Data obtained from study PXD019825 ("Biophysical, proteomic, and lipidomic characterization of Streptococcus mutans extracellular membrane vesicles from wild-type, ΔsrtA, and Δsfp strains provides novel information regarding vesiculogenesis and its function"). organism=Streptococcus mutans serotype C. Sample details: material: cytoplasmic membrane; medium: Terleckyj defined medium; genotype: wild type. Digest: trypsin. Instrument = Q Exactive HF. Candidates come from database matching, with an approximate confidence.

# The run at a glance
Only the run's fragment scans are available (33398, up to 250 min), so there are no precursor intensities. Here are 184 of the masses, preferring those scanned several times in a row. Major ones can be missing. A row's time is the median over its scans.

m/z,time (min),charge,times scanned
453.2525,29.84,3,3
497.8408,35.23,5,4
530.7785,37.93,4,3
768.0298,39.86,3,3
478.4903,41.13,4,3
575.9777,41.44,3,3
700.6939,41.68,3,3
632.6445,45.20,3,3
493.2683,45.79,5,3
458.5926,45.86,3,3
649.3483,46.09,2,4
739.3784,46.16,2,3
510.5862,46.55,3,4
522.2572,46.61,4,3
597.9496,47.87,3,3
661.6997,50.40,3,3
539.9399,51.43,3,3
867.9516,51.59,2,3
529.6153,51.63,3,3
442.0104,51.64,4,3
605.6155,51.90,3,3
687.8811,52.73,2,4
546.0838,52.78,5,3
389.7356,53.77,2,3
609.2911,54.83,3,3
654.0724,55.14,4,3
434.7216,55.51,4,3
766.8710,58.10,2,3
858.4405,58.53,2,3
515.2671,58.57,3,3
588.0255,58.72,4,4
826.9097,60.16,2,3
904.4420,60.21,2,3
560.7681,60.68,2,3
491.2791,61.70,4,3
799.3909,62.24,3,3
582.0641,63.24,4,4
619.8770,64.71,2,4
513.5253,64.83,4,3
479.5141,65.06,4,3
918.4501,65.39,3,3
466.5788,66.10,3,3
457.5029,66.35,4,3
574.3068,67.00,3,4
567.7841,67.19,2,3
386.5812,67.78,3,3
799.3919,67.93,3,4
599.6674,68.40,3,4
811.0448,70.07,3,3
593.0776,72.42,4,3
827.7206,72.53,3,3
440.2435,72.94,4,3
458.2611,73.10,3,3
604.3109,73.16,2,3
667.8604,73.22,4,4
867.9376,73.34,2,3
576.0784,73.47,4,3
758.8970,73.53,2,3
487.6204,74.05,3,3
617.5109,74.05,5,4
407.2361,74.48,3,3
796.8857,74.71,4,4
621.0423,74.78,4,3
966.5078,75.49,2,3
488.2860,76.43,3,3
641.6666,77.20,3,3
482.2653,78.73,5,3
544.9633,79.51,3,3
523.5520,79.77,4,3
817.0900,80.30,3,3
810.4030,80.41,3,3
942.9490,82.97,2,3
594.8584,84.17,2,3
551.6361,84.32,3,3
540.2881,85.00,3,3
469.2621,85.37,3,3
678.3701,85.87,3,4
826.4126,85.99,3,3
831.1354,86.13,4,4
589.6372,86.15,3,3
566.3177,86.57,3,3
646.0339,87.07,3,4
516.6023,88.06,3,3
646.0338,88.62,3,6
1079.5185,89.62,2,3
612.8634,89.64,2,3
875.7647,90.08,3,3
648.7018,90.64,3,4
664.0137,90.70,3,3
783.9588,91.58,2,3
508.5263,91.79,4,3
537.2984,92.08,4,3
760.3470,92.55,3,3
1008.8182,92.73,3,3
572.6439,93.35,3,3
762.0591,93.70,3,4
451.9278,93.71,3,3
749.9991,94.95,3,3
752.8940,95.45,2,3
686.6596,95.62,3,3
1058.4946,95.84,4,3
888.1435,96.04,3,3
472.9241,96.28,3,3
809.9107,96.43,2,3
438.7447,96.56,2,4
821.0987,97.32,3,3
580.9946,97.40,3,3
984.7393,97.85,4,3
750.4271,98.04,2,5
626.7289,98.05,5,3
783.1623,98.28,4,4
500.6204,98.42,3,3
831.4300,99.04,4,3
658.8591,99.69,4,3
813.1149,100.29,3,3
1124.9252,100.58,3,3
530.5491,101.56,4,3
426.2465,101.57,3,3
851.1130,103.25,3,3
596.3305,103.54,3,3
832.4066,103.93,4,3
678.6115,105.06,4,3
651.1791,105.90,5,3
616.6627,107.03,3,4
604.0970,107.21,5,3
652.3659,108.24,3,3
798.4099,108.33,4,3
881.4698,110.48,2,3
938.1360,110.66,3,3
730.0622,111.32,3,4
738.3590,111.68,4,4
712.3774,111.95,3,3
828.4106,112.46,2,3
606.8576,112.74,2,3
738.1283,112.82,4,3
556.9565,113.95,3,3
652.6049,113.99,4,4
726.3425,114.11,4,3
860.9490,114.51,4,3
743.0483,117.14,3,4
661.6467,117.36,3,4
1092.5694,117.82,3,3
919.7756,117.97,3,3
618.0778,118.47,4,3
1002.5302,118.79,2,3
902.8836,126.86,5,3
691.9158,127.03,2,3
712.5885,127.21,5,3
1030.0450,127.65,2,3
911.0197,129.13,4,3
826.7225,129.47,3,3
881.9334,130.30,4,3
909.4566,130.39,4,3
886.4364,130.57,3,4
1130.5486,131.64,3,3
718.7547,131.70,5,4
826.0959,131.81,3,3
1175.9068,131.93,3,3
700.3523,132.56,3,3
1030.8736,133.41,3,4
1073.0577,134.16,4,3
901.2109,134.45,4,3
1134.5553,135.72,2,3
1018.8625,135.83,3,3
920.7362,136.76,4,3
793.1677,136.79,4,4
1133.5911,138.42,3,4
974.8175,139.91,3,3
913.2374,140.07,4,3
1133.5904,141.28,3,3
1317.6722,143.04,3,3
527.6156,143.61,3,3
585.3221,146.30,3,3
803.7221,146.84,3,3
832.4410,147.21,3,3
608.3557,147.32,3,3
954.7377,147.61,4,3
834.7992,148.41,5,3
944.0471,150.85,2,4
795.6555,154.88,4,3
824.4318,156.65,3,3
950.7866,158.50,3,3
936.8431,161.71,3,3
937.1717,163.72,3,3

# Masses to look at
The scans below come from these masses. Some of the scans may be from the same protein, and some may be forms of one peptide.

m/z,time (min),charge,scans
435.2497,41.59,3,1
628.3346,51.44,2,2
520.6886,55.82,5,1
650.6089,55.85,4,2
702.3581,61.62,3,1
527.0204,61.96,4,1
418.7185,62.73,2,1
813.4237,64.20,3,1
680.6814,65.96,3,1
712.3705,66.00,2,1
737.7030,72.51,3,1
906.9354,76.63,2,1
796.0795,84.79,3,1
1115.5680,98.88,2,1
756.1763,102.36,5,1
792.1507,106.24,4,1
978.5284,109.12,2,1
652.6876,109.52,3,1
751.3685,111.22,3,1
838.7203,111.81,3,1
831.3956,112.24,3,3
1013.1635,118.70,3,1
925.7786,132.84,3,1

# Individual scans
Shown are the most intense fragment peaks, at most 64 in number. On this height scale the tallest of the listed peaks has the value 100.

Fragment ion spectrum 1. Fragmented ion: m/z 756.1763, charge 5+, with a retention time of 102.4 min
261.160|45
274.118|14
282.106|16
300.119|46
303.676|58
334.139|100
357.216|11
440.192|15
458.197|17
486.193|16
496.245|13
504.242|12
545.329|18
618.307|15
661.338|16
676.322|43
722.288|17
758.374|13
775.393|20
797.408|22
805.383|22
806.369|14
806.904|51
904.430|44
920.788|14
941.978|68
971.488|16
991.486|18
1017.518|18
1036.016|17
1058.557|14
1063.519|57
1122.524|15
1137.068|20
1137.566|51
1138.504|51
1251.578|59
Sequence: IVDGYQVELPDSWFGSVGNVWETRKDHDAVEVK selected as M+2 - 0.90
From: Alpha-1,4 glucan phosphorylase (IGS65_001035, A0AAX1K3M9)
Assignments:
261.160|45 unknown
274.118|14 unknown
282.106|16 int PDS-H2O
300.119|46 int PDS
303.676|58 unknown
334.139|100 unknown
357.216|11 y3-H2O
440.192|15 unknown
458.197|17 unknown
486.193|16 int PDSW
496.245|13 unknown
504.242|12 unknown
545.329|18 y5
618.307|15 unknown
661.338|16 y17^3+
676.322|43 b6
722.288|17 unknown
758.374|13 y20^3+
775.393|20 b7
797.408|22 y7
805.383|22 unknown
806.369|14 unknown
806.904|51 y13^2+
904.430|44 b8
920.788|14 unknown
941.978|68 y16^2+
971.488|16 unknown
991.486|18 y17^2+
1017.518|18 b9
1036.016|17 unknown
1058.557|14 unknown
1063.519|57 y19^2+
1122.524|15 unknown
1137.068|20 y20^2+
1137.566|51 y20^2+ 13C
1138.504|51 unknown
1251.578|59 unknown

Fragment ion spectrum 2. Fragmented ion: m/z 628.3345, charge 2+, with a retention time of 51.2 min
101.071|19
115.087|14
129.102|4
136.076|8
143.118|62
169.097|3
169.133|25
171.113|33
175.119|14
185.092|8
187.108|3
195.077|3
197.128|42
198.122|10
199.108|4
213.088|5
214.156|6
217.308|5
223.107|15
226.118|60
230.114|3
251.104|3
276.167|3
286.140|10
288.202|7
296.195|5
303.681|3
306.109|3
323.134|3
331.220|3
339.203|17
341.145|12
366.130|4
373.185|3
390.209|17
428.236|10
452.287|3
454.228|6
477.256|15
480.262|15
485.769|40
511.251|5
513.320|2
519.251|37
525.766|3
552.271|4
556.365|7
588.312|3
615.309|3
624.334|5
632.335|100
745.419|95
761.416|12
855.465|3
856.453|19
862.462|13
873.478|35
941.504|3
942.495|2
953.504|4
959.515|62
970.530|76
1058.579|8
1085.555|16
Sequence: GIDPQIIENTR - 0.99
From: Alpha-1,4 glucan phosphorylase (IGS65_001035, A0AAX1K3M9)
Assignments:
101.071|19 immonium Q
115.087|14 unknown
129.102|4 unknown
136.076|8 unknown
143.118|62 a2
169.097|3 unknown
169.133|25 unknown
171.113|33 b2
175.119|14 y1
185.092|8 int DP-CO
187.108|3 unknown
195.077|3 unknown
197.128|42 unknown
198.122|10 int PQ-CO
199.108|4 unknown
213.088|5 int DP
214.156|6 unknown
217.308|5 unknown
223.107|15 unknown
226.118|60 int PQ
230.114|3 unknown
251.104|3 unknown
276.167|3 y2
286.140|10 b3
288.202|7 unknown
296.195|5 unknown
303.681|3 unknown
306.109|3 unknown
323.134|3 unknown
331.220|3 unknown
339.203|17 int PQI
341.145|12 int DPQ
366.130|4 unknown
373.185|3 y3-NH3
390.209|17 y3
428.236|10 y7-H2O^2+
452.287|3 int PQII
454.228|6 int IDPQ
477.256|15 y8-NH3^2+
480.262|15 unknown
485.769|40 y8^2+
511.251|5 b5
513.320|2 unknown
519.251|37 y4
525.766|3 unknown
552.271|4 unknown
556.365|7 unknown
588.312|3 unknown
615.309|3 y5-NH3
624.334|5 b6
632.335|100 y5
745.419|95 y6
761.416|12 unknown
855.465|3 y7-H2O
856.453|19 y7-NH3
862.462|13 unknown
873.478|35 y7
941.504|3 unknown
942.495|2 unknown
953.504|4 y8-NH3
959.515|62 unknown
970.530|76 y8
1058.579|8 unknown
1085.555|16 y9

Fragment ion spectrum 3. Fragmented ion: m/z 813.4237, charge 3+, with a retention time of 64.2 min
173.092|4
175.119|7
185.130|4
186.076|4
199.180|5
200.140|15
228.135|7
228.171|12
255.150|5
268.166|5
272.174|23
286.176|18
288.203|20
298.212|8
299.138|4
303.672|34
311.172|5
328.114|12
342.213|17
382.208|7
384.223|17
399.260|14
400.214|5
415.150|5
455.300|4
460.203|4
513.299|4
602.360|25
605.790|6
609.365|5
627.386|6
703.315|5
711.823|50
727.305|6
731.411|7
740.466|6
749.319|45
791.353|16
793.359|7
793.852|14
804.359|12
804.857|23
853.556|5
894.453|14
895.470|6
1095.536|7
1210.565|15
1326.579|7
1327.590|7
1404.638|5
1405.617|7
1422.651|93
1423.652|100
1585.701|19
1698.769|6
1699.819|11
Sequence: VKNITAILYPDDSNYEGKELR - 0.99
From: Alpha-1,4 glucan phosphorylase (IGS65_001035, A0AAX1K3M9)
Assignments:
173.092|4 int TA
175.119|7 y1
185.130|4 int AI
186.076|4 unknown
199.180|5 unknown
200.140|15 int NI-CO
228.135|7 int NI
228.171|12 b2
255.150|5 unknown
268.166|5 int ITA-H2O
272.174|23 unknown
286.176|18 int ITA
288.203|20 y2
298.212|8 int AIL
299.138|4 unknown
303.672|34 unknown
311.172|5 unknown
328.114|12 int PDD
342.213|17 b3
382.208|7 unknown
384.223|17 unknown
399.260|14 int ITAI
400.214|5 y3-NH3
415.150|5 unknown
455.300|4 b4
460.203|4 unknown
513.299|4 unknown
602.360|25 y5
605.790|6 y10^2+
609.365|5 b6-H2O
627.386|6 b6
703.315|5 y12-NH3^2+
711.823|50 y12^2+
727.305|6 unknown
731.411|7 y6
740.466|6 b7
749.319|45 unknown
791.353|16 unknown
793.359|7 y13^2+
793.852|14 unknown
804.359|12 unknown
804.857|23 unknown
853.556|5 b8
894.453|14 y7
895.470|6 unknown
1095.536|7 y9
1210.565|15 y10
1326.579|7 unknown
1327.590|7 unknown
1404.638|5 y12-H2O
1405.617|7 y12-NH3
1422.651|93 y12
1423.652|100 y12 13C
1585.701|19 y13
1698.769|6 y14
1699.819|11 unknown

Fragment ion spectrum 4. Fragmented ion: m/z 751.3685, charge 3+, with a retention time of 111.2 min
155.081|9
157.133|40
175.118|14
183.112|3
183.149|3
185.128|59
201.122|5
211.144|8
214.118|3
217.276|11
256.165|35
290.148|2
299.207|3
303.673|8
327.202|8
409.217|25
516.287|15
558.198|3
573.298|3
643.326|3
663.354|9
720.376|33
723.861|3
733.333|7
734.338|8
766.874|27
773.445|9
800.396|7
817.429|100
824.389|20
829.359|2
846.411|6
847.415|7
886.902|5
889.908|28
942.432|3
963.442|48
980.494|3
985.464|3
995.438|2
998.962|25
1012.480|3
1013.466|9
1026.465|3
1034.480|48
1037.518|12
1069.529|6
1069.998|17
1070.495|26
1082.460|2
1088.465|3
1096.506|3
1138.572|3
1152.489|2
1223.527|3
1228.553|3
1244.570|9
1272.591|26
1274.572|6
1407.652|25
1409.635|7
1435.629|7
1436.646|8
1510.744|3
Sequence: LAAAFMDSLATTGYPGFGNGLR plus a sodium ion in place of a proton (+21.982 Da), site not determined - 0.90
From: Alpha-1,4 glucan phosphorylase (IGS65_001035, A0AAX1K3M9)
Assignments:
155.081|9 int PG
157.133|40 a2
175.118|14 y1
183.112|3 int SL-H2O
183.149|3 unknown
185.128|59 b2
201.122|5 int SL
211.144|8 unknown
214.118|3 int AAA
217.276|11 unknown
256.165|35 b3
290.148|2 int AAF
299.207|3 a4
303.673|8 unknown
327.202|8 b4
409.217|25 y8^2+
516.287|15 y5
558.198|3 unknown
573.298|3 unknown
643.326|3 unknown
663.354|9 y6
720.376|33 y7
723.861|3 unknown
733.333|7 unknown
734.338|8 unknown
766.874|27 unknown
773.445|9 unknown
800.396|7 y8-NH3
817.429|100 y8
824.389|20 y16^2+
829.359|2 unknown
846.411|6 unknown
847.415|7 unknown
886.902|5 unknown
889.908|28 y17^2+
942.432|3 b9
963.442|48 y18^2+
980.494|3 y9
985.464|3 unknown
995.438|2 unknown
998.962|25 y19^2+
1012.480|3 unknown
1013.466|9 b10
1026.465|3 unknown
1034.480|48 y20^2+
1037.518|12 y10
1069.529|6 unknown
1069.998|17 y21^2+
1070.495|26 y21^2+ 13C
1082.460|2 unknown
1088.465|3 unknown
1096.506|3 b11-H2O
1138.572|3 unknown
1152.489|2 unknown
1223.527|3 unknown
1228.553|3 unknown
1244.570|9 unknown
1272.591|26 b13
1274.572|6 unknown
1407.652|25 unknown
1409.635|7 unknown
1435.629|7 unknown
1436.646|8 unknown
1510.744|3 unknown

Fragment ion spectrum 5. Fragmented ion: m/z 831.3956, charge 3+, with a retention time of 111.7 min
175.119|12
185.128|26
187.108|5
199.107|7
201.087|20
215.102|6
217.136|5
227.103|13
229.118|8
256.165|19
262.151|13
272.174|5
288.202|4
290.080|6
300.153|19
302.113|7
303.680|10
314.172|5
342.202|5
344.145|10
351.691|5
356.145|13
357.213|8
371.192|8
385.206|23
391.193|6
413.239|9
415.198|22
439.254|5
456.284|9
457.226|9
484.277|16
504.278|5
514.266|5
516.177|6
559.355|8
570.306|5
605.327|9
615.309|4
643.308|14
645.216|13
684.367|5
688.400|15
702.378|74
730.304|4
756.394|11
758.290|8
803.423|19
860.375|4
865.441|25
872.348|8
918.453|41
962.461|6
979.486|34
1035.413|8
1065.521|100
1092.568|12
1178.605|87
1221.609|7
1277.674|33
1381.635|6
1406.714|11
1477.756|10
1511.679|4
Sequence: LWDVEIPEEC(cam)ELNYPTLESR - 0.99
From: Alpha-1,4 glucan phosphorylase (IGS65_001035, A0AAX1K3M9)
Assignments:
175.119|12 y1
185.128|26 unknown
187.108|5 unknown
199.107|7 unknown
201.087|20 unknown
215.102|6 unknown
217.136|5 unknown
227.103|13 unknown
229.118|8 unknown
256.165|19 unknown
262.151|13 y2
272.174|5 a2
288.202|4 unknown
290.080|6 unknown
300.153|19 unknown
302.113|7 unknown
303.680|10 unknown
314.172|5 unknown
342.202|5 int VEI
344.145|10 int DVE
351.691|5 y6^2+
356.145|13 int PEE
357.213|8 unknown
371.192|8 unknown
385.206|23 unknown
391.193|6 y3
413.239|9 unknown
415.198|22 b3
439.254|5 int VEIP
456.284|9 unknown
457.226|9 int DVEI
484.277|16 unknown
504.278|5 y4
514.266|5 b4
516.177|6 int PEEC(cam)
559.355|8 unknown
570.306|5 unknown
605.327|9 y5
615.309|4 a5
643.308|14 b5
645.216|13 int PEEC(cam)E
684.367|5 y6-H2O
688.400|15 unknown
702.378|74 y6
730.304|4 unknown
756.394|11 b6
758.290|8 unknown
803.423|19 unknown
860.375|4 y14-NH3^2+
865.441|25 y7
872.348|8 unknown
918.453|41 unknown
962.461|6 y8-NH3
979.486|34 y8
1035.413|8 unknown
1065.521|100 unknown
1092.568|12 y9
1178.605|87 unknown
1221.609|7 y10
1277.674|33 unknown
1381.635|6 y11
1406.714|11 unknown
1477.756|10 unknown
1511.679|4 unknown
Probably co-isolated: ALAEVLFDDESALIR, 2+, precursor 831.44. Ions: b2 = 185.13; b3 = 256.17; y2 = 288.20; b4 = 385.21; b5 = 484.28; y5 = 559.36; y6 = 688.40; y7 = 803.42; y8 = 918.45; y9 = 1065.52; y10 = 1178.61; y11 = 1277.67; y12 = 1406.71; y13 = 1477.76

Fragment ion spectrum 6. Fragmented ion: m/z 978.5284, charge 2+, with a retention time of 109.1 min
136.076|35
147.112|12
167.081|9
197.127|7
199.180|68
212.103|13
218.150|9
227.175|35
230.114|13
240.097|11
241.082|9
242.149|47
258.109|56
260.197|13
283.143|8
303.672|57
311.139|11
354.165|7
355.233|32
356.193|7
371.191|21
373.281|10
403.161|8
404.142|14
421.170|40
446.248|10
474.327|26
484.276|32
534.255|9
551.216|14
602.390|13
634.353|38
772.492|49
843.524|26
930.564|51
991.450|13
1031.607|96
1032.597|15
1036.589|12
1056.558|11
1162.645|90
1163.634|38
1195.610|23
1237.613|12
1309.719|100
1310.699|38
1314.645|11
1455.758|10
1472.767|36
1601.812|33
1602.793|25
Sequence: LIQEYFMTSAGLQTIIK - 0.99
From: Alpha-1,4 glucan phosphorylase (IGS65_001035, A0AAX1K3M9)
Assignments:
136.076|35 immonium Y
147.112|12 y1
167.081|9 unknown
197.127|7 unknown
199.180|68 a2
212.103|13 int QT-H2O
218.150|9 unknown
227.175|35 b2
230.114|13 int QT
240.097|11 int QE-H2O
241.082|9 unknown
242.149|47 int IQ
258.109|56 int QE
260.197|13 y2
283.143|8 int YF-CO
303.672|57 unknown
311.139|11 int YF
354.165|7 unknown
355.233|32 b3
356.193|7 unknown
371.191|21 int IQE
373.281|10 y3
403.161|8 int QEY-H2O
404.142|14 unknown
421.170|40 int QEY
446.248|10 unknown
474.327|26 y4
484.276|32 b4
534.255|9 int IQEY
551.216|14 unknown
602.390|13 y5
634.353|38 unknown
772.492|49 y7
843.524|26 y8
930.564|51 y9
991.450|13 unknown
1031.607|96 y10
1032.597|15 unknown
1036.589|12 unknown
1056.558|11 unknown
1162.645|90 y11
1163.634|38 unknown
1195.610|23 unknown
1237.613|12 unknown
1309.719|100 y12
1310.699|38 unknown
1314.645|11 unknown
1455.758|10 y13-NH3
1472.767|36 y13
1601.812|33 y14
1602.793|25 unknown

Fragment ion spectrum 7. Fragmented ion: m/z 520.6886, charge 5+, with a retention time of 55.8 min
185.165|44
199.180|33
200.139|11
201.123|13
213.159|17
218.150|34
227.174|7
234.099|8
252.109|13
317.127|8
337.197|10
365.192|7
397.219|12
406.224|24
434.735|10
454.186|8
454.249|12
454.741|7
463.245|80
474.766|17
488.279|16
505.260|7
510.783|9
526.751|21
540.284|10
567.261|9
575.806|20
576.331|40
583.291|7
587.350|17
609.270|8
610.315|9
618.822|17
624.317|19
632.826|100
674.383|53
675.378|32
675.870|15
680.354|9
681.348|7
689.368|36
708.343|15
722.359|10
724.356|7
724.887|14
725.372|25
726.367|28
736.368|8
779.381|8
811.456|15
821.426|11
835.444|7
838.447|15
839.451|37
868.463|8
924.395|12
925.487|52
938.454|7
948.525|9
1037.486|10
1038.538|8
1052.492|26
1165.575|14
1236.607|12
Sequence: IVKDNQIHMANLAIIGGHSVNGVAK - 0.99
From: Alpha-1,4 glucan phosphorylase (IGS65_001035, A0AAX1K3M9)
Assignments:
185.165|44 a2
199.180|33 int II-CO
200.139|11 y2-H2O
201.123|13 y2-NH3
213.159|17 b2
218.150|34 y2
227.174|7 int II
234.099|8 unknown
252.109|13 int GGH
317.127|8 int MAN
337.197|10 unknown
365.192|7 int IGGH
397.219|12 y8-H2O^2+
406.224|24 y8^2+
434.735|10 y9^2+
454.186|8 int HMAN
454.249|12 unknown
454.741|7 unknown
463.245|80 y10^2+
474.766|17 b8^2+
488.279|16 y5
505.260|7 unknown
510.783|9 y11-H2O^2+
526.751|21 unknown
540.284|10 b9^2+
567.261|9 unknown
575.806|20 b10^2+
576.331|40 y12^2+
583.291|7 unknown
587.350|17 y6
609.270|8 unknown
610.315|9 unknown
618.822|17 unknown
624.317|19 b11-NH3^2+
632.826|100 b11^2+
674.383|53 y7
675.378|32 unknown
675.870|15 unknown
680.354|9 unknown
681.348|7 unknown
689.368|36 b12^2+
708.343|15 unknown
722.359|10 unknown
724.356|7 unknown
724.887|14 b13^2+
725.372|25 unknown
726.367|28 unknown
736.368|8 unknown
779.381|8 unknown
811.456|15 unknown
821.426|11 unknown
835.444|7 unknown
838.447|15 unknown
839.451|37 unknown
868.463|8 y9
924.395|12 unknown
925.487|52 y10
938.454|7 unknown
948.525|9 b8
1037.486|10 unknown
1038.538|8 unknown
1052.492|26 unknown
1165.575|14 unknown
1236.607|12 unknown

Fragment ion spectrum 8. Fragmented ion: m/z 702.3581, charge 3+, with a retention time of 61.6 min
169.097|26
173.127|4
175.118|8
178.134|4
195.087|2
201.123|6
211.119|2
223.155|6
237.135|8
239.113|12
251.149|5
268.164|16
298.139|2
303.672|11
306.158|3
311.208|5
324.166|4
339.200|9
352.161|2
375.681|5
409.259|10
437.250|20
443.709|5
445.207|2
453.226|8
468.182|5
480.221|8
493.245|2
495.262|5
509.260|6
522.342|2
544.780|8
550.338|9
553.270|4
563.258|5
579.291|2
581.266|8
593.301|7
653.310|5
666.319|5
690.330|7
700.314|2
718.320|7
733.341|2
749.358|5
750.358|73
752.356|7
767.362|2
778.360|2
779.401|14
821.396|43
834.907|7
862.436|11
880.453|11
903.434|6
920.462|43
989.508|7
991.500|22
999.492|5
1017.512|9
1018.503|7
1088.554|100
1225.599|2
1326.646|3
Sequence: ISVHINDTHPAVAPAEFMR - 0.99
From: Alpha-1,4 glucan phosphorylase (IGS65_001035, A0AAX1K3M9)
Assignments:
169.097|26 int PA
173.127|4 a2
175.118|8 y1
178.134|4 unknown
195.087|2 unknown
201.123|6 b2
211.119|2 int TH-CO
223.155|6 int HI-CO
237.135|8 int VH
239.113|12 int TH
251.149|5 int HI
268.164|16 int PAV
298.139|2 int PAE
303.672|11 unknown
306.158|3 y2
311.208|5 unknown
324.166|4 int SVH
339.200|9 int PAVA
352.161|2 unknown
375.681|5 y6^2+
409.259|10 unknown
437.250|20 b4
443.709|5 unknown
445.207|2 int PAEF
453.226|8 y3
468.182|5 int NDTH
480.221|8 int HIND
493.245|2 unknown
495.262|5 unknown
509.260|6 b9^2+
522.342|2 a5
544.780|8 y10^2+
550.338|9 b5
553.270|4 unknown
563.258|5 unknown
579.291|2 unknown
581.266|8 unknown
593.301|7 b11^2+
653.310|5 y5
666.319|5 unknown
690.330|7 unknown
700.314|2 unknown
718.320|7 unknown
733.341|2 y6-NH3
749.358|5 unknown
750.358|73 y6
752.356|7 unknown
767.362|2 unknown
778.360|2 y14^2+
779.401|14 b7
821.396|43 y7
834.907|7 y15^2+
862.436|11 b8-H2O
880.453|11 b8
903.434|6 y16^2+
920.462|43 y8
989.508|7 a9
991.500|22 y9
999.492|5 b9-H2O
1017.512|9 b9
1018.503|7 unknown
1088.554|100 y10
1225.599|2 y11
1326.646|3 y12

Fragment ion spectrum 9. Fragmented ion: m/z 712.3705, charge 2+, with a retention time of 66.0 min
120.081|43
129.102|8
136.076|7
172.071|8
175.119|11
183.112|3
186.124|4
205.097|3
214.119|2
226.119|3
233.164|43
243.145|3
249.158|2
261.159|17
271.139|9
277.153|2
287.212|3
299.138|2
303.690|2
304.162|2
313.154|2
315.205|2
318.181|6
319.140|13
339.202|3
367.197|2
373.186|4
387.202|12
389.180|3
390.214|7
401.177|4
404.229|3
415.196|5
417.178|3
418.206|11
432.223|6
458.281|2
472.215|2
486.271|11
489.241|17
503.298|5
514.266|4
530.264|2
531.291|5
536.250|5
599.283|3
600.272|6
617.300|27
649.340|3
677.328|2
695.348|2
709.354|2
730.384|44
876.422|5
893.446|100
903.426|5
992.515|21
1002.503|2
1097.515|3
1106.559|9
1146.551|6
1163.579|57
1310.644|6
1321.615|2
Sequence: LFGNVYLQANER - 0.99
From: Alpha-1,4 glucan phosphorylase (IGS65_001035, A0AAX1K3M9)
Assignments:
120.081|43 immonium F
129.102|8 unknown
136.076|7 immonium Y
172.071|8 int GN
175.119|11 y1
183.112|3 unknown
186.124|4 int NV-CO
205.097|3 int FG
214.119|2 int NV
226.119|3 unknown
233.164|43 a2
243.145|3 unknown
249.158|2 int YL-CO
261.159|17 b2
271.139|9 int GNV
277.153|2 int YL
287.212|3 unknown
299.138|2 unknown
303.690|2 unknown
304.162|2 y2
313.154|2 unknown
315.205|2 unknown
318.181|6 b3
319.140|13 int FGN
339.202|3 unknown
367.197|2 unknown
373.186|4 unknown
387.202|12 unknown
389.180|3 unknown
390.214|7 unknown
401.177|4 y3-NH3
404.229|3 a4
415.196|5 b4-NH3
417.178|3 unknown
418.206|11 y3
432.223|6 b4
458.281|2 unknown
472.215|2 y4-NH3
486.271|11 unknown
489.241|17 y4
503.298|5 a5
514.266|4 b5-NH3
530.264|2 unknown
531.291|5 b5
536.250|5 unknown
599.283|3 y5-H2O
600.272|6 y5-NH3
617.300|27 y5
649.340|3 unknown
677.328|2 b6-NH3
695.348|2 unknown
709.354|2 unknown
730.384|44 y6
876.422|5 y7-NH3
893.446|100 y7
903.426|5 unknown
992.515|21 y8
1002.503|2 unknown
1097.515|3 unknown
1106.559|9 y9
1146.551|6 y10-NH3
1163.579|57 y10
1310.644|6 y11
1321.615|2 unknown

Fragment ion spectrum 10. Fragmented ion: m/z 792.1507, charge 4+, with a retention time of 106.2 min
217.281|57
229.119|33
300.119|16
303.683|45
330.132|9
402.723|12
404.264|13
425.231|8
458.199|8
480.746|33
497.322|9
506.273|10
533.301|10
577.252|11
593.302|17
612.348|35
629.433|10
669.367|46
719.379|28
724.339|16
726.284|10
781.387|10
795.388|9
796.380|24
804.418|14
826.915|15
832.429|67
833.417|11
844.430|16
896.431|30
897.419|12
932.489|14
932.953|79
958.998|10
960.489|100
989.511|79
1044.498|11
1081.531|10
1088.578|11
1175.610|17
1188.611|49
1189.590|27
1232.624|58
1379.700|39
Sequence: QRIVDGYQVELPDSWFGSVGNVWETRK - 0.95
From: Alpha-1,4 glucan phosphorylase (IGS65_001035, A0AAX1K3M9)
Assignments:
217.281|57 unknown
229.119|33 int VE
300.119|16 int PDS
303.683|45 unknown
330.132|9 unknown
402.723|12 unknown
404.264|13 y3
425.231|8 unknown
458.199|8 unknown
480.746|33 b8^2+
497.322|9 b4
506.273|10 unknown
533.301|10 y4
577.252|11 unknown
593.302|17 unknown
612.348|35 b5
629.433|10 unknown
669.367|46 b6
719.379|28 y5
724.339|16 unknown
726.284|10 unknown
781.387|10 unknown
795.388|9 unknown
796.380|24 unknown
804.418|14 unknown
826.915|15 y14^2+
832.429|67 b7
833.417|11 unknown
844.430|16 unknown
896.431|30 unknown
897.419|12 unknown
932.489|14 y7
932.953|79 y16^2+
958.998|10 unknown
960.489|100 b8
989.511|79 y8
1044.498|11 unknown
1081.531|10 unknown
1088.578|11 y9
1175.610|17 y10
1188.611|49 b10
1189.590|27 unknown
1232.624|58 y11
1379.700|39 y12

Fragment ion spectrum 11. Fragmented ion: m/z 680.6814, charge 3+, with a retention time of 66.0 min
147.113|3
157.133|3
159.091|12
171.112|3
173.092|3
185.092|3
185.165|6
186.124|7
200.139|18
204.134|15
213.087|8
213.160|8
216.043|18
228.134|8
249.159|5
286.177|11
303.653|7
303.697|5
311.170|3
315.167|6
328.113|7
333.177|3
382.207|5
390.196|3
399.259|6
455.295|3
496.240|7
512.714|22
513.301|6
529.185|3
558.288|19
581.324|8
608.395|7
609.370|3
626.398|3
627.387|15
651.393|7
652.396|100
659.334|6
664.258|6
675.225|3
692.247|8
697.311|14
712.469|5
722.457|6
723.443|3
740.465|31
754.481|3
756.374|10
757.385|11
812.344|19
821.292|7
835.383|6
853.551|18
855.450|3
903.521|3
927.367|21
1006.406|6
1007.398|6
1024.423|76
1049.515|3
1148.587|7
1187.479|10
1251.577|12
Compared with scan 3, this peptide measures about 398.23 Da lighter. The peaks in common include that scan's b4, b6, b7 and b8. Shifted by that mass: that scan's y5 to 204.13 (y2 here), y6 to 333.18 (y3 here), y9 to 697.31 (y6 here), y10 to 812.34 (y7 here), y12 to 1024.42 (y9 here).
Sequence: VKNITAILYPDDSNYEGK - 0.99
From: Alpha-1,4 glucan phosphorylase (IGS65_001035, A0AAX1K3M9)
Assignments:
147.113|3 y1
157.133|3 unknown
159.091|12 unknown
171.112|3 unknown
173.092|3 int TA
185.092|3 int PD-CO
185.165|6 unknown
186.124|7 y2-H2O
200.139|18 int NI-CO
204.134|15 y2
213.087|8 int PD
213.160|8 unknown
216.043|18 unknown
228.134|8 int NI
249.159|5 unknown
286.177|11 int ITA
303.653|7 unknown
303.697|5 unknown
311.170|3 unknown
315.167|6 y3-H2O
328.113|7 int PDD
333.177|3 y3
382.207|5 unknown
390.196|3 unknown
399.259|6 int ITAI
455.295|3 b4
496.240|7 y4
512.714|22 y9^2+
513.301|6 unknown
529.185|3 int PDDSN
558.288|19 unknown
581.324|8 unknown
608.395|7 unknown
609.370|3 b6-H2O
626.398|3 unknown
627.387|15 b6
651.393|7 unknown
652.396|100 unknown
659.334|6 unknown
664.258|6 unknown
675.225|3 unknown
692.247|8 int PDDSNY
697.311|14 y6
712.469|5 a7
722.457|6 b7-H2O
723.443|3 b7-NH3
740.465|31 b7
754.481|3 unknown
756.374|10 unknown
757.385|11 unknown
812.344|19 y7
821.292|7 unknown
835.383|6 unknown
853.551|18 b8
855.450|3 unknown
903.521|3 unknown
927.367|21 y8
1006.406|6 y9-H2O
1007.398|6 y9-NH3
1024.423|76 y9
1049.515|3 unknown
1148.587|7 unknown
1187.479|10 y10
1251.577|12 unknown
Probably co-isolated: IKAVEENAPGKLVLVTAINPTPAGEGK, 4+, precursor 679.89. Ions: y4 = 390.20; y6 = 558.29; y7 = 659.33; b8 = 855.45

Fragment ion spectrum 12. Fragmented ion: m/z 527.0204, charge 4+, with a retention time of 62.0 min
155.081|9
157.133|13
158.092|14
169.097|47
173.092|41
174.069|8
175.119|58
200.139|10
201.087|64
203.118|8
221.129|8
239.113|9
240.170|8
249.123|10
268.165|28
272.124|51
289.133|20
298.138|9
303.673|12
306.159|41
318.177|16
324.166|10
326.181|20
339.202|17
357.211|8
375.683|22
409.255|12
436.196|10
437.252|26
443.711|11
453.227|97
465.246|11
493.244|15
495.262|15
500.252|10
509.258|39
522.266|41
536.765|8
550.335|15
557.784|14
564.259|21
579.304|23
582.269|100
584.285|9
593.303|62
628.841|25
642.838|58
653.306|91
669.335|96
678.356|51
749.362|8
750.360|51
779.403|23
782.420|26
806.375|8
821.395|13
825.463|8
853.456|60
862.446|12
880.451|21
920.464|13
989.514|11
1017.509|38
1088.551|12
Same neutral mass as scan 8, in a different charge state and at about the same time. The peaks in common include that scan's y2, y3, y5, y6, y6^2+, y7, y8 and y10.
Sequence: ISVHINDTHPAVAPAEFMR - 0.99
From: Alpha-1,4 glucan phosphorylase (IGS65_001035, A0AAX1K3M9)
Assignments:
155.081|9 unknown
157.133|13 unknown
158.092|14 y1-NH3
169.097|47 int PA
173.092|41 unknown
174.069|8 unknown
175.119|58 y1
200.139|10 unknown
201.087|64 unknown
203.118|8 unknown
221.129|8 unknown
239.113|9 int TH
240.170|8 unknown
249.123|10 unknown
268.165|28 int PAV
272.124|51 unknown
289.133|20 y2-NH3
298.138|9 int PAE
303.673|12 unknown
306.159|41 y2
318.177|16 unknown
324.166|10 int SVH
326.181|20 unknown
339.202|17 int PAVA
357.211|8 unknown
375.683|22 y6^2+
409.255|12 a4
436.196|10 y3-NH3
437.252|26 b4
443.711|11 unknown
453.227|97 y3
465.246|11 unknown
493.244|15 unknown
495.262|15 unknown
500.252|10 b9-H2O^2+
509.258|39 b9^2+
522.266|41 unknown
536.765|8 unknown
550.335|15 b5
557.784|14 b10^2+
564.259|21 y4-H2O
579.304|23 unknown
582.269|100 y4
584.285|9 unknown
593.303|62 b11^2+
628.841|25 unknown
642.838|58 b12^2+
653.306|91 y5
669.335|96 unknown
678.356|51 b13^2+
749.362|8 unknown
750.360|51 y6
779.403|23 b7
782.420|26 unknown
806.375|8 unknown
821.395|13 y7
825.463|8 unknown
853.456|60 unknown
862.446|12 b8-H2O
880.451|21 b8
920.464|13 y8
989.514|11 a9
1017.509|38 b9
1088.551|12 y10
Probably co-isolated: AEAIFGFGGGK, 2+, precursor 527.27. Ions: b2 = 201.09; b3 = 272.12; y4 = 318.18; y5 = 465.25; y6 = 522.27; y7 = 669.34; y8 = 782.42; y9 = 853.46

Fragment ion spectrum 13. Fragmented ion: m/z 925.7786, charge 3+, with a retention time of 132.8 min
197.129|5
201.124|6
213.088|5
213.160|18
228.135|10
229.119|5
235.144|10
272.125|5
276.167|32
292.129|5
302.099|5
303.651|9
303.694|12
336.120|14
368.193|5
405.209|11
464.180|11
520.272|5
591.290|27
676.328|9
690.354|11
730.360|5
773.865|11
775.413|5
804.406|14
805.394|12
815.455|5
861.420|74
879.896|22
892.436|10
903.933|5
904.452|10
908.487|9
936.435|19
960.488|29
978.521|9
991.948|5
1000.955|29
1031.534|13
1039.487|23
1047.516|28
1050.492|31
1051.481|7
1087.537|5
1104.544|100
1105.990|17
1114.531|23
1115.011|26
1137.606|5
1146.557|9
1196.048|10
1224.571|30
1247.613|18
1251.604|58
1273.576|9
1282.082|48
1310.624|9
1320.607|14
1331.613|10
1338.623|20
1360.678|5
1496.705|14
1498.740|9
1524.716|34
Sequence: IVDGYQVELPDSWFGSVGNVWETR plus a sodium ion in place of a proton (+21.982 Da), site not determined - 0.90
From: Alpha-1,4 glucan phosphorylase (IGS65_001035, A0AAX1K3M9)
Assignments:
197.129|5 unknown
201.124|6 int VE-CO
213.088|5 unknown
213.160|18 b2
228.135|10 int QV
229.119|5 int VE
235.144|10 unknown
272.125|5 int VDG
276.167|32 y2
292.129|5 int YQ
302.099|5 unknown
303.651|9 unknown
303.694|12 unknown
336.120|14 int DGY
368.193|5 unknown
405.209|11 y3
464.180|11 int DGYQ
520.272|5 unknown
591.290|27 y4
676.328|9 b6
690.354|11 y5
730.360|5 unknown
773.865|11 unknown
775.413|5 b7
804.406|14 y6
805.394|12 unknown
815.455|5 unknown
861.420|74 y7
879.896|22 y15^2+
892.436|10 unknown
903.933|5 unknown
904.452|10 b8
908.487|9 unknown
936.435|19 y16^2+
960.488|29 y8
978.521|9 unknown
991.948|5 y17-H2O^2+
1000.955|29 y17^2+
1031.534|13 unknown
1039.487|23 unknown
1047.516|28 y9
1050.492|31 y18^2+
1051.481|7 unknown
1087.537|5 y10-NH3
1104.544|100 y10
1105.990|17 y19-NH3^2+
1114.531|23 y19^2+
1115.011|26 unknown
1137.606|5 unknown
1146.557|9 unknown
1196.048|10 y20^2+
1224.571|30 y21^2+
1247.613|18 unknown
1251.604|58 b11
1273.576|9 y22-NH3^2+
1282.082|48 y22^2+
1310.624|9 a12
1320.607|14 b12-H2O
1331.613|10 y23^2+
1338.623|20 b12
1360.678|5 unknown
1496.705|14 a13
1498.740|9 unknown
1524.716|34 b13

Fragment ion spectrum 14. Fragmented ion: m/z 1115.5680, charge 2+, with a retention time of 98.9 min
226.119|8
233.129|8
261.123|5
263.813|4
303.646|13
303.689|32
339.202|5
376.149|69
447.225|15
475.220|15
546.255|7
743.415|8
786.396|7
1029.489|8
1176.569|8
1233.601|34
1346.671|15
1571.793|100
Sequence: AIPYDVPQIGFGNDNINNLR - 0.90
From: Alpha-1,4 glucan phosphorylase (IGS65_001035, A0AAX1K3M9)
Assignments:
226.119|8 int PQ
233.129|8 int PY-CO
261.123|5 int PY
263.813|4 unknown
303.646|13 unknown
303.689|32 unknown
339.202|5 int PQI
376.149|69 int PYD
447.225|15 unknown
475.220|15 unknown
546.255|7 unknown
743.415|8 y6
786.396|7 y14^2+
1029.489|8 y9
1176.569|8 y10
1233.601|34 y11
1346.671|15 y12
1571.793|100 y14

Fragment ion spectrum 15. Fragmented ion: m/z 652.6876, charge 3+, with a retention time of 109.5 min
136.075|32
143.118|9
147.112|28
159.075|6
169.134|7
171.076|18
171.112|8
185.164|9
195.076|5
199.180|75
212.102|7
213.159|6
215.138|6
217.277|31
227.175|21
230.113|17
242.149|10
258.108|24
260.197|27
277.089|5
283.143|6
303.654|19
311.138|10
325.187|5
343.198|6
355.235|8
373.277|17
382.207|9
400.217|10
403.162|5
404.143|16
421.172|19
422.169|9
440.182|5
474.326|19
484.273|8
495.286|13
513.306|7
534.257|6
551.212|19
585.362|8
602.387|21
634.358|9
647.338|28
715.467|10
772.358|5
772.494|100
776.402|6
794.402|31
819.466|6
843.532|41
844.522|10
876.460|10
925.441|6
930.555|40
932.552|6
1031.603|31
The same neutral mass as scan 6, in a different charge state and at about the same time. The peaks in common include that scan's y2, y3, y4, y5, y7, y8, y9 and y10.
Sequence: LIQEYFMTSAGLQTIIK - 0.99
From: Alpha-1,4 glucan phosphorylase (IGS65_001035, A0AAX1K3M9)
Assignments:
136.075|32 immonium Y
143.118|9 int GL-CO
147.112|28 y1
159.075|6 int SA
169.134|7 unknown
171.076|18 unknown
171.112|8 int GL
185.164|9 unknown
195.076|5 unknown
199.180|75 a2
212.102|7 int QT-H2O
213.159|6 unknown
215.138|6 int TI
217.277|31 unknown
227.175|21 b2
230.113|17 int QT
242.149|10 int IQ
258.108|24 int QE
260.197|27 y2
277.089|5 unknown
283.143|6 int YF-CO
303.654|19 unknown
311.138|10 int YF
325.187|5 int LQT-H2O
343.198|6 int LQT
355.235|8 b3
373.277|17 y3
382.207|9 unknown
400.217|10 int GLQT
403.162|5 int QEY-H2O
404.143|16 unknown
421.172|19 int QEY
422.169|9 int EYF-H2O
440.182|5 int EYF
474.326|19 y4
484.273|8 b4
495.286|13 unknown
513.306|7 unknown
534.257|6 int IQEY
551.212|19 unknown
585.362|8 y5-NH3
602.387|21 y5
634.358|9 unknown
647.338|28 b5
715.467|10 y6
772.358|5 unknown
772.494|100 y7
776.402|6 b6-H2O
794.402|31 b6
819.466|6 unknown
843.532|41 y8
844.522|10 unknown
876.460|10 unknown
925.441|6 b7
930.555|40 y9
932.552|6 unknown
1031.603|31 y10

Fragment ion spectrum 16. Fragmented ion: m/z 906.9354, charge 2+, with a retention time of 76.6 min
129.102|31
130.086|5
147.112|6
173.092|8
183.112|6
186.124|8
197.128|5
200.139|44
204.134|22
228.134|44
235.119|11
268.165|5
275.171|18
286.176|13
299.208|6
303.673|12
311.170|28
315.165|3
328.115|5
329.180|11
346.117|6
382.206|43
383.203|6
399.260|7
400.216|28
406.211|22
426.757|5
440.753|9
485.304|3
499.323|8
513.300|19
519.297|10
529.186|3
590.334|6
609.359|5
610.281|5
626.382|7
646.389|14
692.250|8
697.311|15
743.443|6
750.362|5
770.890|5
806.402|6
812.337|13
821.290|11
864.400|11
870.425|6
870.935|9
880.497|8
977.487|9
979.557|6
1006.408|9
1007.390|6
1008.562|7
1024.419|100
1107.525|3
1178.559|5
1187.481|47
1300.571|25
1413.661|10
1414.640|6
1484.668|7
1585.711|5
Compared with scan 11, this peptide measures about 227.17 Da lighter. The peaks in common include that scan's y1, y2, y6, y7, y9 and y10. Moved by the same mass: scan 11's b4 to 228.13 (b2 here), b6 to 400.22 (b4 here), b7 to 513.30 (b5 here), b8 to 626.38 (b6 here).
Sequence: NITAILYPDDSNYEGK - 0.99
From: Alpha-1,4 glucan phosphorylase (IGS65_001035, A0AAX1K3M9)
Assignments:
129.102|31 y1-H2O
130.086|5 y1-NH3
147.112|6 y1
173.092|8 int TA
183.112|6 unknown
186.124|8 unknown
197.128|5 unknown
200.139|44 a2
204.134|22 y2
228.134|44 b2
235.119|11 unknown
268.165|5 int ITA-H2O
275.171|18 unknown
286.176|13 int ITA
299.208|6 unknown
303.673|12 unknown
311.170|28 b3-H2O
315.165|3 y3-H2O
328.115|5 int PDD
329.180|11 b3
346.117|6 unknown
382.206|43 b4-H2O
383.203|6 unknown
399.260|7 int ITAI
400.216|28 b4
406.211|22 unknown
426.757|5 unknown
440.753|9 unknown
485.304|3 a5
499.323|8 unknown
513.300|19 b5
519.297|10 unknown
529.186|3 int PDDSN
590.334|6 unknown
609.359|5 b6-NH3
610.281|5 y5
626.382|7 b6
646.389|14 unknown
692.250|8 int PDDSNY
697.311|15 y6
743.443|6 unknown
750.362|5 unknown
770.890|5 unknown
806.402|6 unknown
812.337|13 y7
821.290|11 unknown
864.400|11 unknown
870.425|6 unknown
870.935|9 unknown
880.497|8 unknown
977.487|9 unknown
979.557|6 unknown
1006.408|9 y9-H2O
1007.390|6 y9-NH3
1008.562|7 unknown
1024.419|100 y9
1107.525|3 unknown
1178.559|5 unknown
1187.481|47 y10
1300.571|25 y11
1413.661|10 y12
1414.640|6 unknown
1484.668|7 y13
1585.711|5 unknown
Probably co-isolated: KGITVFPHVGGSTEEAELNC(cam)AIMAGK, 3+, precursor 906.12. Ions: b2 = 186.12; y3 = 275.17; b3 = 299.21; y4 = 406.21; b5 = 499.32; y5 = 519.30; y6 = 590.33; b6 = 646.39; b7 = 743.44; y7 = 750.36; y8 = 864.40; b8 = 880.50; y9 = 977.49

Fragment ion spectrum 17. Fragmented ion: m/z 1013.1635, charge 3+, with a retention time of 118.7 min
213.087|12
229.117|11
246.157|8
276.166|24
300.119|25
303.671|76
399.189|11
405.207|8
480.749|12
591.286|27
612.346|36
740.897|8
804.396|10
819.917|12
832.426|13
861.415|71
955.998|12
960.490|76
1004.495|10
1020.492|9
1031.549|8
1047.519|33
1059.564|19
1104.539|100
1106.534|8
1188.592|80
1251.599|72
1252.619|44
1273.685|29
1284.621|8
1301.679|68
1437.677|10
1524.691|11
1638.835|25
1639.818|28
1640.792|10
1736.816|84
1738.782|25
Relative to scan 10, the neutral mass is about 128.11 Da lighter. The peaks in common include that scan's b5, b7, b8, b8^2+ and b10. Moved by the same mass: that scan's y3 to 276.17 (y2 here), y4 to 405.21 (y3 here), y5 to 591.29 (y4 here), y7 to 804.40 (y6 here), y8 to 861.42 (y7 here).
Sequence: QRIVDGYQVELPDSWFGSVGNVWETR - 0.99
From: Alpha-1,4 glucan phosphorylase (IGS65_001035, A0AAX1K3M9)
Assignments:
213.087|12 int PD
229.117|11 int VE
246.157|8 unknown
276.166|24 y2
300.119|25 int PDS
303.671|76 unknown
399.189|11 unknown
405.207|8 y3
480.749|12 b8^2+
591.286|27 y4
612.346|36 b5
740.897|8 unknown
804.396|10 y6
819.917|12 unknown
832.426|13 b7
861.415|71 y7
955.998|12 unknown
960.490|76 b8
1004.495|10 unknown
1020.492|9 unknown
1031.549|8 unknown
1047.519|33 y9
1059.564|19 b9
1104.539|100 y10
1106.534|8 unknown
1188.592|80 b10
1251.599|72 y11
1252.619|44 unknown
1273.685|29 a11
1284.621|8 unknown
1301.679|68 b11
1437.677|10 y12
1524.691|11 unknown
1638.835|25 unknown
1639.818|28 unknown
1640.792|10 unknown
1736.816|84 y15
1738.782|25 unknown

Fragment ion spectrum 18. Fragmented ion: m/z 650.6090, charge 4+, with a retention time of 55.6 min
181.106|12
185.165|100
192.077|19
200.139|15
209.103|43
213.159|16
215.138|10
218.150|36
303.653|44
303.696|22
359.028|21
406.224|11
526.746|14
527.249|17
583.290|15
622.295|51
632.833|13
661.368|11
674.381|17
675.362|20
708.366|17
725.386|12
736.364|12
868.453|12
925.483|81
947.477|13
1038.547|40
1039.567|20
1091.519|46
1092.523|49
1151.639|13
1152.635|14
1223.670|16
The same neutral mass as scan 7, in a different charge state and at about the same time. Recurring here: that scan's b2, b11^2+, y2, y7, y8^2+, y9 and y10.
Sequence: IVKDNQIHMANLAIIGGHSVNGVAK - 0.90
From: Alpha-1,4 glucan phosphorylase (IGS65_001035, A0AAX1K3M9)
Assignments:
181.106|12 unknown
185.165|100 a2
192.077|19 unknown
200.139|15 y2-H2O
209.103|43 unknown
213.159|16 b2
215.138|10 unknown
218.150|36 y2
303.653|44 unknown
303.696|22 unknown
359.028|21 unknown
406.224|11 y8^2+
526.746|14 unknown
527.249|17 unknown
583.290|15 unknown
622.295|51 unknown
632.833|13 b11^2+
661.368|11 unknown
674.381|17 y7
675.362|20 unknown
708.366|17 unknown
725.386|12 unknown
736.364|12 unknown
868.453|12 y9
925.483|81 y10
947.477|13 unknown
1038.547|40 unknown
1039.567|20 unknown
1091.519|46 unknown
1092.523|49 unknown
1151.639|13 y12
1152.635|14 y12 13C
1223.670|16 unknown

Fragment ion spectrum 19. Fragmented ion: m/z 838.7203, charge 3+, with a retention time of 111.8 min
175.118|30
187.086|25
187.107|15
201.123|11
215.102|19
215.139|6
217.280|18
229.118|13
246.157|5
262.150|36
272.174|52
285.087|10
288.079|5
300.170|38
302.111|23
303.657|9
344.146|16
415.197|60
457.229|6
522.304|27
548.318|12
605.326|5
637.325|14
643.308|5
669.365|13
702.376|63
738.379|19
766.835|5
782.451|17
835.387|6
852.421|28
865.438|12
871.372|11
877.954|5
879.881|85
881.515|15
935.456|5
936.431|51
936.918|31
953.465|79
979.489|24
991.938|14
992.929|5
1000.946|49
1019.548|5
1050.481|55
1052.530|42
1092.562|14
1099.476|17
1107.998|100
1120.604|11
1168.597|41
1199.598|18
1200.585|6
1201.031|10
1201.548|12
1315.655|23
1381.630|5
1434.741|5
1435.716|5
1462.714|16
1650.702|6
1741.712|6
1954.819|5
Against scan 5, the neutral mass is about 21.97 Da heavier. Shared peaks include scan 5's y1, y2, y5, y6, y7, y8, y9 and y11.
Sequence: LWDVEIPEEC(cam)ELNYPTLESR plus a sodium ion in place of a proton (+21.982 Da), site not determined - 0.90
From: Alpha-1,4 glucan phosphorylase (IGS65_001035, A0AAX1K3M9)
Assignments:
175.118|30 y1
187.086|25 unknown
187.107|15 int DV-CO
201.123|11 int VE-CO
215.102|19 int DV
215.139|6 int TL
217.280|18 unknown
229.118|13 int VE
246.157|5 unknown
262.150|36 y2
272.174|52 a2
285.087|10 unknown
288.079|5 unknown
300.170|38 b2
302.111|23 int WD
303.657|9 unknown
344.146|16 int DVE
415.197|60 b3
457.229|6 int DVEI
522.304|27 unknown
548.318|12 unknown
605.326|5 y5
637.325|14 unknown
643.308|5 b5
669.365|13 unknown
702.376|63 y6
738.379|19 b6-H2O
766.835|5 y12^2+
782.451|17 unknown
835.387|6 unknown
852.421|28 unknown
865.438|12 y7
871.372|11 y14-NH3^2+
877.954|5 unknown
879.881|85 y14^2+
881.515|15 unknown
935.456|5 unknown
936.431|51 y15^2+
936.918|31 unknown
953.465|79 unknown
979.489|24 y8
991.938|14 y16-H2O^2+
992.929|5 unknown
1000.946|49 y16^2+
1019.548|5 unknown
1050.481|55 y17^2+
1052.530|42 unknown
1092.562|14 y9
1099.476|17 y18-NH3^2+
1107.998|100 y18^2+
1120.604|11 unknown
1168.597|41 unknown
1199.598|18 unknown
1200.585|6 unknown
1201.031|10 y19^2+
1201.548|12 unknown
1315.655|23 unknown
1381.630|5 y11
1434.741|5 unknown
1435.716|5 unknown
1462.714|16 unknown
1650.702|6 unknown
1741.712|6 y14-NH3
1954.819|5 unknown

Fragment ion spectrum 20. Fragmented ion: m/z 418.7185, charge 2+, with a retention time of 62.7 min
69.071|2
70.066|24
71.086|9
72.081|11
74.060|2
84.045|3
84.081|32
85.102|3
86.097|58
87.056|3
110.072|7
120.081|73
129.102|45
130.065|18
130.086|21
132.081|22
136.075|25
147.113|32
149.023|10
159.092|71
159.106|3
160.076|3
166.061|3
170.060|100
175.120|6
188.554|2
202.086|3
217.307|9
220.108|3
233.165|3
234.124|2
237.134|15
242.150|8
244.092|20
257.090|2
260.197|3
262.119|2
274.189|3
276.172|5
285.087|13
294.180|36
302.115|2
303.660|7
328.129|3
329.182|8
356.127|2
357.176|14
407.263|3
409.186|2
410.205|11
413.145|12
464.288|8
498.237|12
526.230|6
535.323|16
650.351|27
Sequence: WDAGLFK - 0.99
From: Alpha-1,4 glucan phosphorylase (IGS65_001035, A0AAX1K3M9)
Assignments:
69.071|2 unknown
70.066|24 unknown
71.086|9 unknown
72.081|11 unknown
74.060|2 unknown
84.045|3 unknown
84.081|32 immonium K-NH3
85.102|3 unknown
86.097|58 immonium L/I
87.056|3 unknown
110.072|7 unknown
120.081|73 immonium F
129.102|45 y1-H2O
130.065|18 unknown
130.086|21 y1-NH3
132.081|22 unknown
136.075|25 unknown
147.113|32 y1
149.023|10 unknown
159.092|71 immonium W
159.106|3 unknown
160.076|3 unknown
166.061|3 unknown
170.060|100 unknown
175.120|6 unknown
188.554|2 unknown
202.086|3 unknown
217.307|9 unknown
220.108|3 unknown
233.165|3 unknown
234.124|2 unknown
237.134|15 unknown
242.150|8 int AGL
244.092|20 int DAG
257.090|2 unknown
260.197|3 unknown
262.119|2 unknown
274.189|3 unknown
276.172|5 y2-H2O
285.087|13 unknown
294.180|36 y2
302.115|2 b2
303.660|7 unknown
328.129|3 unknown
329.182|8 unknown
356.127|2 unknown
357.176|14 int DAGL
407.263|3 y3
409.186|2 unknown
410.205|11 precursor-NH3^2+
413.145|12 unknown
464.288|8 y4
498.237|12 unknown
526.230|6 unknown
535.323|16 y5
650.351|27 y6

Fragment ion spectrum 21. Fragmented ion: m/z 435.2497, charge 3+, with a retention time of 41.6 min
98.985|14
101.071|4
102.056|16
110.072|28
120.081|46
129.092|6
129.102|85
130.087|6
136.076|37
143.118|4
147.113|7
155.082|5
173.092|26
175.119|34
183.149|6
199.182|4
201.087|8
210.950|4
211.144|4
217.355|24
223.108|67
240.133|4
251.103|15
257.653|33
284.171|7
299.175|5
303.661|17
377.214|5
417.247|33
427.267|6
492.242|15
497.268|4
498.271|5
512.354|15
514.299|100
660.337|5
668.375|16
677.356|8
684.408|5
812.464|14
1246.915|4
Sequence: SYLKQGLPLER - 0.99
From: Alpha-1,4 glucan phosphorylase (IGS65_001035, A0AAX1K3M9)
Assignments:
98.985|14 unknown
101.071|4 immonium Q
102.056|16 immonium E
110.072|28 unknown
120.081|46 unknown
129.092|6 unknown
129.102|85 unknown
130.087|6 unknown
136.076|37 immonium Y
143.118|4 unknown
147.113|7 unknown
155.082|5 unknown
173.092|26 unknown
175.119|34 y1
183.149|6 int LP-CO
199.182|4 unknown
201.087|8 unknown
210.950|4 unknown
211.144|4 int LP
217.355|24 unknown
223.108|67 a2
240.133|4 unknown
251.103|15 b2
257.653|33 y4^2+
284.171|7 unknown
299.175|5 unknown
303.661|17 unknown
377.214|5 unknown
417.247|33 y3
427.267|6 int LKQG
492.242|15 unknown
497.268|4 y4-NH3
498.271|5 unknown
512.354|15 unknown
514.299|100 y4
660.337|5 b6-NH3
668.375|16 unknown
677.356|8 b6
684.408|5 y6
812.464|14 y7
1246.915|4 unknown

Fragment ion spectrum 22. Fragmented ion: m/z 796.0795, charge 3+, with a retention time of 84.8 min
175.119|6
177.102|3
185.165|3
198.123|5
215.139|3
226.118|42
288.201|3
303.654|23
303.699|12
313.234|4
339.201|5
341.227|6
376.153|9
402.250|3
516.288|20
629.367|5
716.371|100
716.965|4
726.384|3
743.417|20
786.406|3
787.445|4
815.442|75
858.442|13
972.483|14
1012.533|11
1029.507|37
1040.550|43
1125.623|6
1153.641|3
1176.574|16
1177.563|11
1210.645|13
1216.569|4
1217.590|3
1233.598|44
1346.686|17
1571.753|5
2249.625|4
Compared with scan 14, this peptide measures about 156.10 Da heavier. Recurring here: that scan's y6, y9, y10, y11, y12 and y14^2+.
Sequence: RAIPYDVPQIGFGNDNINNLR - 0.99
From: Alpha-1,4 glucan phosphorylase (IGS65_001035, A0AAX1K3M9)
Assignments:
175.119|6 y1
177.102|3 unknown
185.165|3 unknown
198.123|5 int PQ-CO
215.139|3 unknown
226.118|42 int PQ
288.201|3 y2
303.654|23 unknown
303.699|12 unknown
313.234|4 a3
339.201|5 int PQI
341.227|6 b3
376.153|9 unknown
402.250|3 y3
516.288|20 y4
629.367|5 y5
716.371|100 b6
716.965|4 unknown
726.384|3 y6-NH3
743.417|20 y6
786.406|3 y14^2+
787.445|4 a7
815.442|75 b7
858.442|13 y7
972.483|14 y8
1012.533|11 unknown
1029.507|37 y9
1040.550|43 b9
1125.623|6 unknown
1153.641|3 b10
1176.574|16 y10
1177.563|11 unknown
1210.645|13 b11
1216.569|4 y11-NH3
1217.590|3 unknown
1233.598|44 y11
1346.686|17 y12
1571.753|5 unknown
2249.625|4 unknown

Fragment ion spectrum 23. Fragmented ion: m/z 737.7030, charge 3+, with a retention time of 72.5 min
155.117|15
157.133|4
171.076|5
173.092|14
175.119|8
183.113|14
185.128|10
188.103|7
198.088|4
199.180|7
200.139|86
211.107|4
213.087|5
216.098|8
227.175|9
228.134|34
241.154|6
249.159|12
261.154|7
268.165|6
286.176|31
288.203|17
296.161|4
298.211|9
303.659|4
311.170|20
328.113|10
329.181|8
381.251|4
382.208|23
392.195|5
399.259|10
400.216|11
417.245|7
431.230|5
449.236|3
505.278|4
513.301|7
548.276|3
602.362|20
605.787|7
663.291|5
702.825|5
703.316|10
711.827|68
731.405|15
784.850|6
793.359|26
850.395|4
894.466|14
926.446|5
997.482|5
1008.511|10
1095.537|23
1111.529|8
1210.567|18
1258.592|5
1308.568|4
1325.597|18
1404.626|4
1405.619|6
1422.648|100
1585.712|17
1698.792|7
Against scan 3, the neutral mass is about 227.16 Da lighter. The peaks in common include scan 3's y9, y10, y10^2+, y12, y12^2+, y13, y13^2+ and y14. Moved by the same mass: that scan's b4 to 228.13 (b2 here), b6 to 400.22 (b4 here), b7 to 513.30 (b5 here).
Sequence: NITAILYPDDSNYEGKELR - 0.99
From: Alpha-1,4 glucan phosphorylase (IGS65_001035, A0AAX1K3M9)
Assignments:
155.117|15 unknown
157.133|4 int AI-CO
171.076|5 unknown
173.092|14 int TA
175.119|8 y1
183.113|14 unknown
185.128|10 int AI
188.103|7 unknown
198.088|4 unknown
199.180|7 int IL-CO
200.139|86 a2
211.107|4 b2-NH3
213.087|5 int PD
216.098|8 unknown
227.175|9 int IL
228.134|34 b2
241.154|6 unknown
249.159|12 unknown
261.154|7 unknown
268.165|6 int ITA-H2O
286.176|31 int ITA
288.203|17 y2
296.161|4 unknown
298.211|9 int AIL
303.659|4 unknown
311.170|20 b3-H2O
328.113|10 int PDD
329.181|8 b3
381.251|4 unknown
382.208|23 b4-H2O
392.195|5 unknown
399.259|10 int ITAI
400.216|11 b4
417.245|7 y3
431.230|5 unknown
449.236|3 unknown
505.278|4 unknown
513.301|7 b5
548.276|3 y9^2+
602.362|20 y5
605.787|7 y10^2+
663.291|5 unknown
702.825|5 y12-H2O^2+
703.316|10 y12-NH3^2+
711.827|68 y12^2+
731.405|15 y6
784.850|6 y13-NH3^2+
793.359|26 y13^2+
850.395|4 unknown
894.466|14 y7
926.446|5 unknown
997.482|5 unknown
1008.511|10 y8
1095.537|23 y9
1111.529|8 unknown
1210.567|18 y10
1258.592|5 unknown
1308.568|4 y11-NH3
1325.597|18 y11
1404.626|4 y12-H2O
1405.619|6 y12-NH3
1422.648|100 y12
1585.712|17 y13
1698.792|7 y14

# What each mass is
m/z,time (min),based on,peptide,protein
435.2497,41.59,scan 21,SYLKQGLPLER,"Alpha-1,4 glucan phosphorylase (A0AAX1K3M9)"
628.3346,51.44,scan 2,GIDPQIIENTR,"Alpha-1,4 glucan phosphorylase (A0AAX1K3M9)"
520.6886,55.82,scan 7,IVKDNQIHMANLAIIGGHSVNGVAK,"Alpha-1,4 glucan phosphorylase (A0AAX1K3M9)"
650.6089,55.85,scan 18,IVKDNQIHMANLAIIGGHSVNGVAK,"Alpha-1,4 glucan phosphorylase (A0AAX1K3M9)"
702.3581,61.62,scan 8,ISVHINDTHPAVAPAEFMR,"Alpha-1,4 glucan phosphorylase (A0AAX1K3M9)"
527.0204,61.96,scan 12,ISVHINDTHPAVAPAEFMR,"Alpha-1,4 glucan phosphorylase (A0AAX1K3M9)"
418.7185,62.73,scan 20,WDAGLFK,"Alpha-1,4 glucan phosphorylase (A0AAX1K3M9)"
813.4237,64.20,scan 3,VKNITAILYPDDSNYEGKELR,"Alpha-1,4 glucan phosphorylase (A0AAX1K3M9)"
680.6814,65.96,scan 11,VKNITAILYPDDSNYEGK,"Alpha-1,4 glucan phosphorylase (A0AAX1K3M9)"
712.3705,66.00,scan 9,LFGNVYLQANER,"Alpha-1,4 glucan phosphorylase (A0AAX1K3M9)"
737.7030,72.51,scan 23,NITAILYPDDSNYEGKELR,"Alpha-1,4 glucan phosphorylase (A0AAX1K3M9)"
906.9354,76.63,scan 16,NITAILYPDDSNYEGK,"Alpha-1,4 glucan phosphorylase (A0AAX1K3M9)"
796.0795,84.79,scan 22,RAIPYDVPQIGFGNDNINNLR,"Alpha-1,4 glucan phosphorylase (A0AAX1K3M9)"
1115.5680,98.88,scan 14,AIPYDVPQIGFGNDNINNLR,"Alpha-1,4 glucan phosphorylase (A0AAX1K3M9)"
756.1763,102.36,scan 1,IVDGYQVELPDSWFGSVGNVWETRKDHDAVEVK selected as M+2,"Alpha-1,4 glucan phosphorylase (A0AAX1K3M9)"
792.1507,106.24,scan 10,QRIVDGYQVELPDSWFGSVGNVWETRK,"Alpha-1,4 glucan phosphorylase (A0AAX1K3M9)"
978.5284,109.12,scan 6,LIQEYFMTSAGLQTIIK,"Alpha-1,4 glucan phosphorylase (A0AAX1K3M9)"
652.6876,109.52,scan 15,LIQEYFMTSAGLQTIIK,"Alpha-1,4 glucan phosphorylase (A0AAX1K3M9)"
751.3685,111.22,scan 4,LAAAFMDSLATTGYPGFGNGLR with a sodium ion in place of a proton (+21.982 Da) (unlocalised),"Alpha-1,4 glucan phosphorylase (A0AAX1K3M9)"
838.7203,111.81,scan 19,"LWDVEIPEEC(cam)ELNYPTLESR and a sodium ion in place of a proton (+21.982 Da), position not fixed by the fragments","Alpha-1,4 glucan phosphorylase (A0AAX1K3M9)"
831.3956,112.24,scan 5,LWDVEIPEEC(cam)ELNYPTLESR,"Alpha-1,4 glucan phosphorylase (A0AAX1K3M9)"
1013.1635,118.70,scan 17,QRIVDGYQVELPDSWFGSVGNVWETR,"Alpha-1,4 glucan phosphorylase (A0AAX1K3M9)"
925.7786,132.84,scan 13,"IVDGYQVELPDSWFGSVGNVWETR plus a sodium ion in place of a proton (+21.982 Da), site not determined","Alpha-1,4 glucan phosphorylase (A0AAX1K3M9)"

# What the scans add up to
- Scans 1, 2, 3, 4, 5, 6, 7, 8, 9, 10, 11, 12, 13, 14, 15, 16, 17, 18, 19, 20, 21, 22 and 23: 19 peptides of Alpha-1,4 glucan phosphorylase (IGS65_001035, A0AAX1K3M9). These scans cover residues 120-141, 149-195, 209-249, 252-300, 305-323, 359-365 and 390-425 of its 798 residues.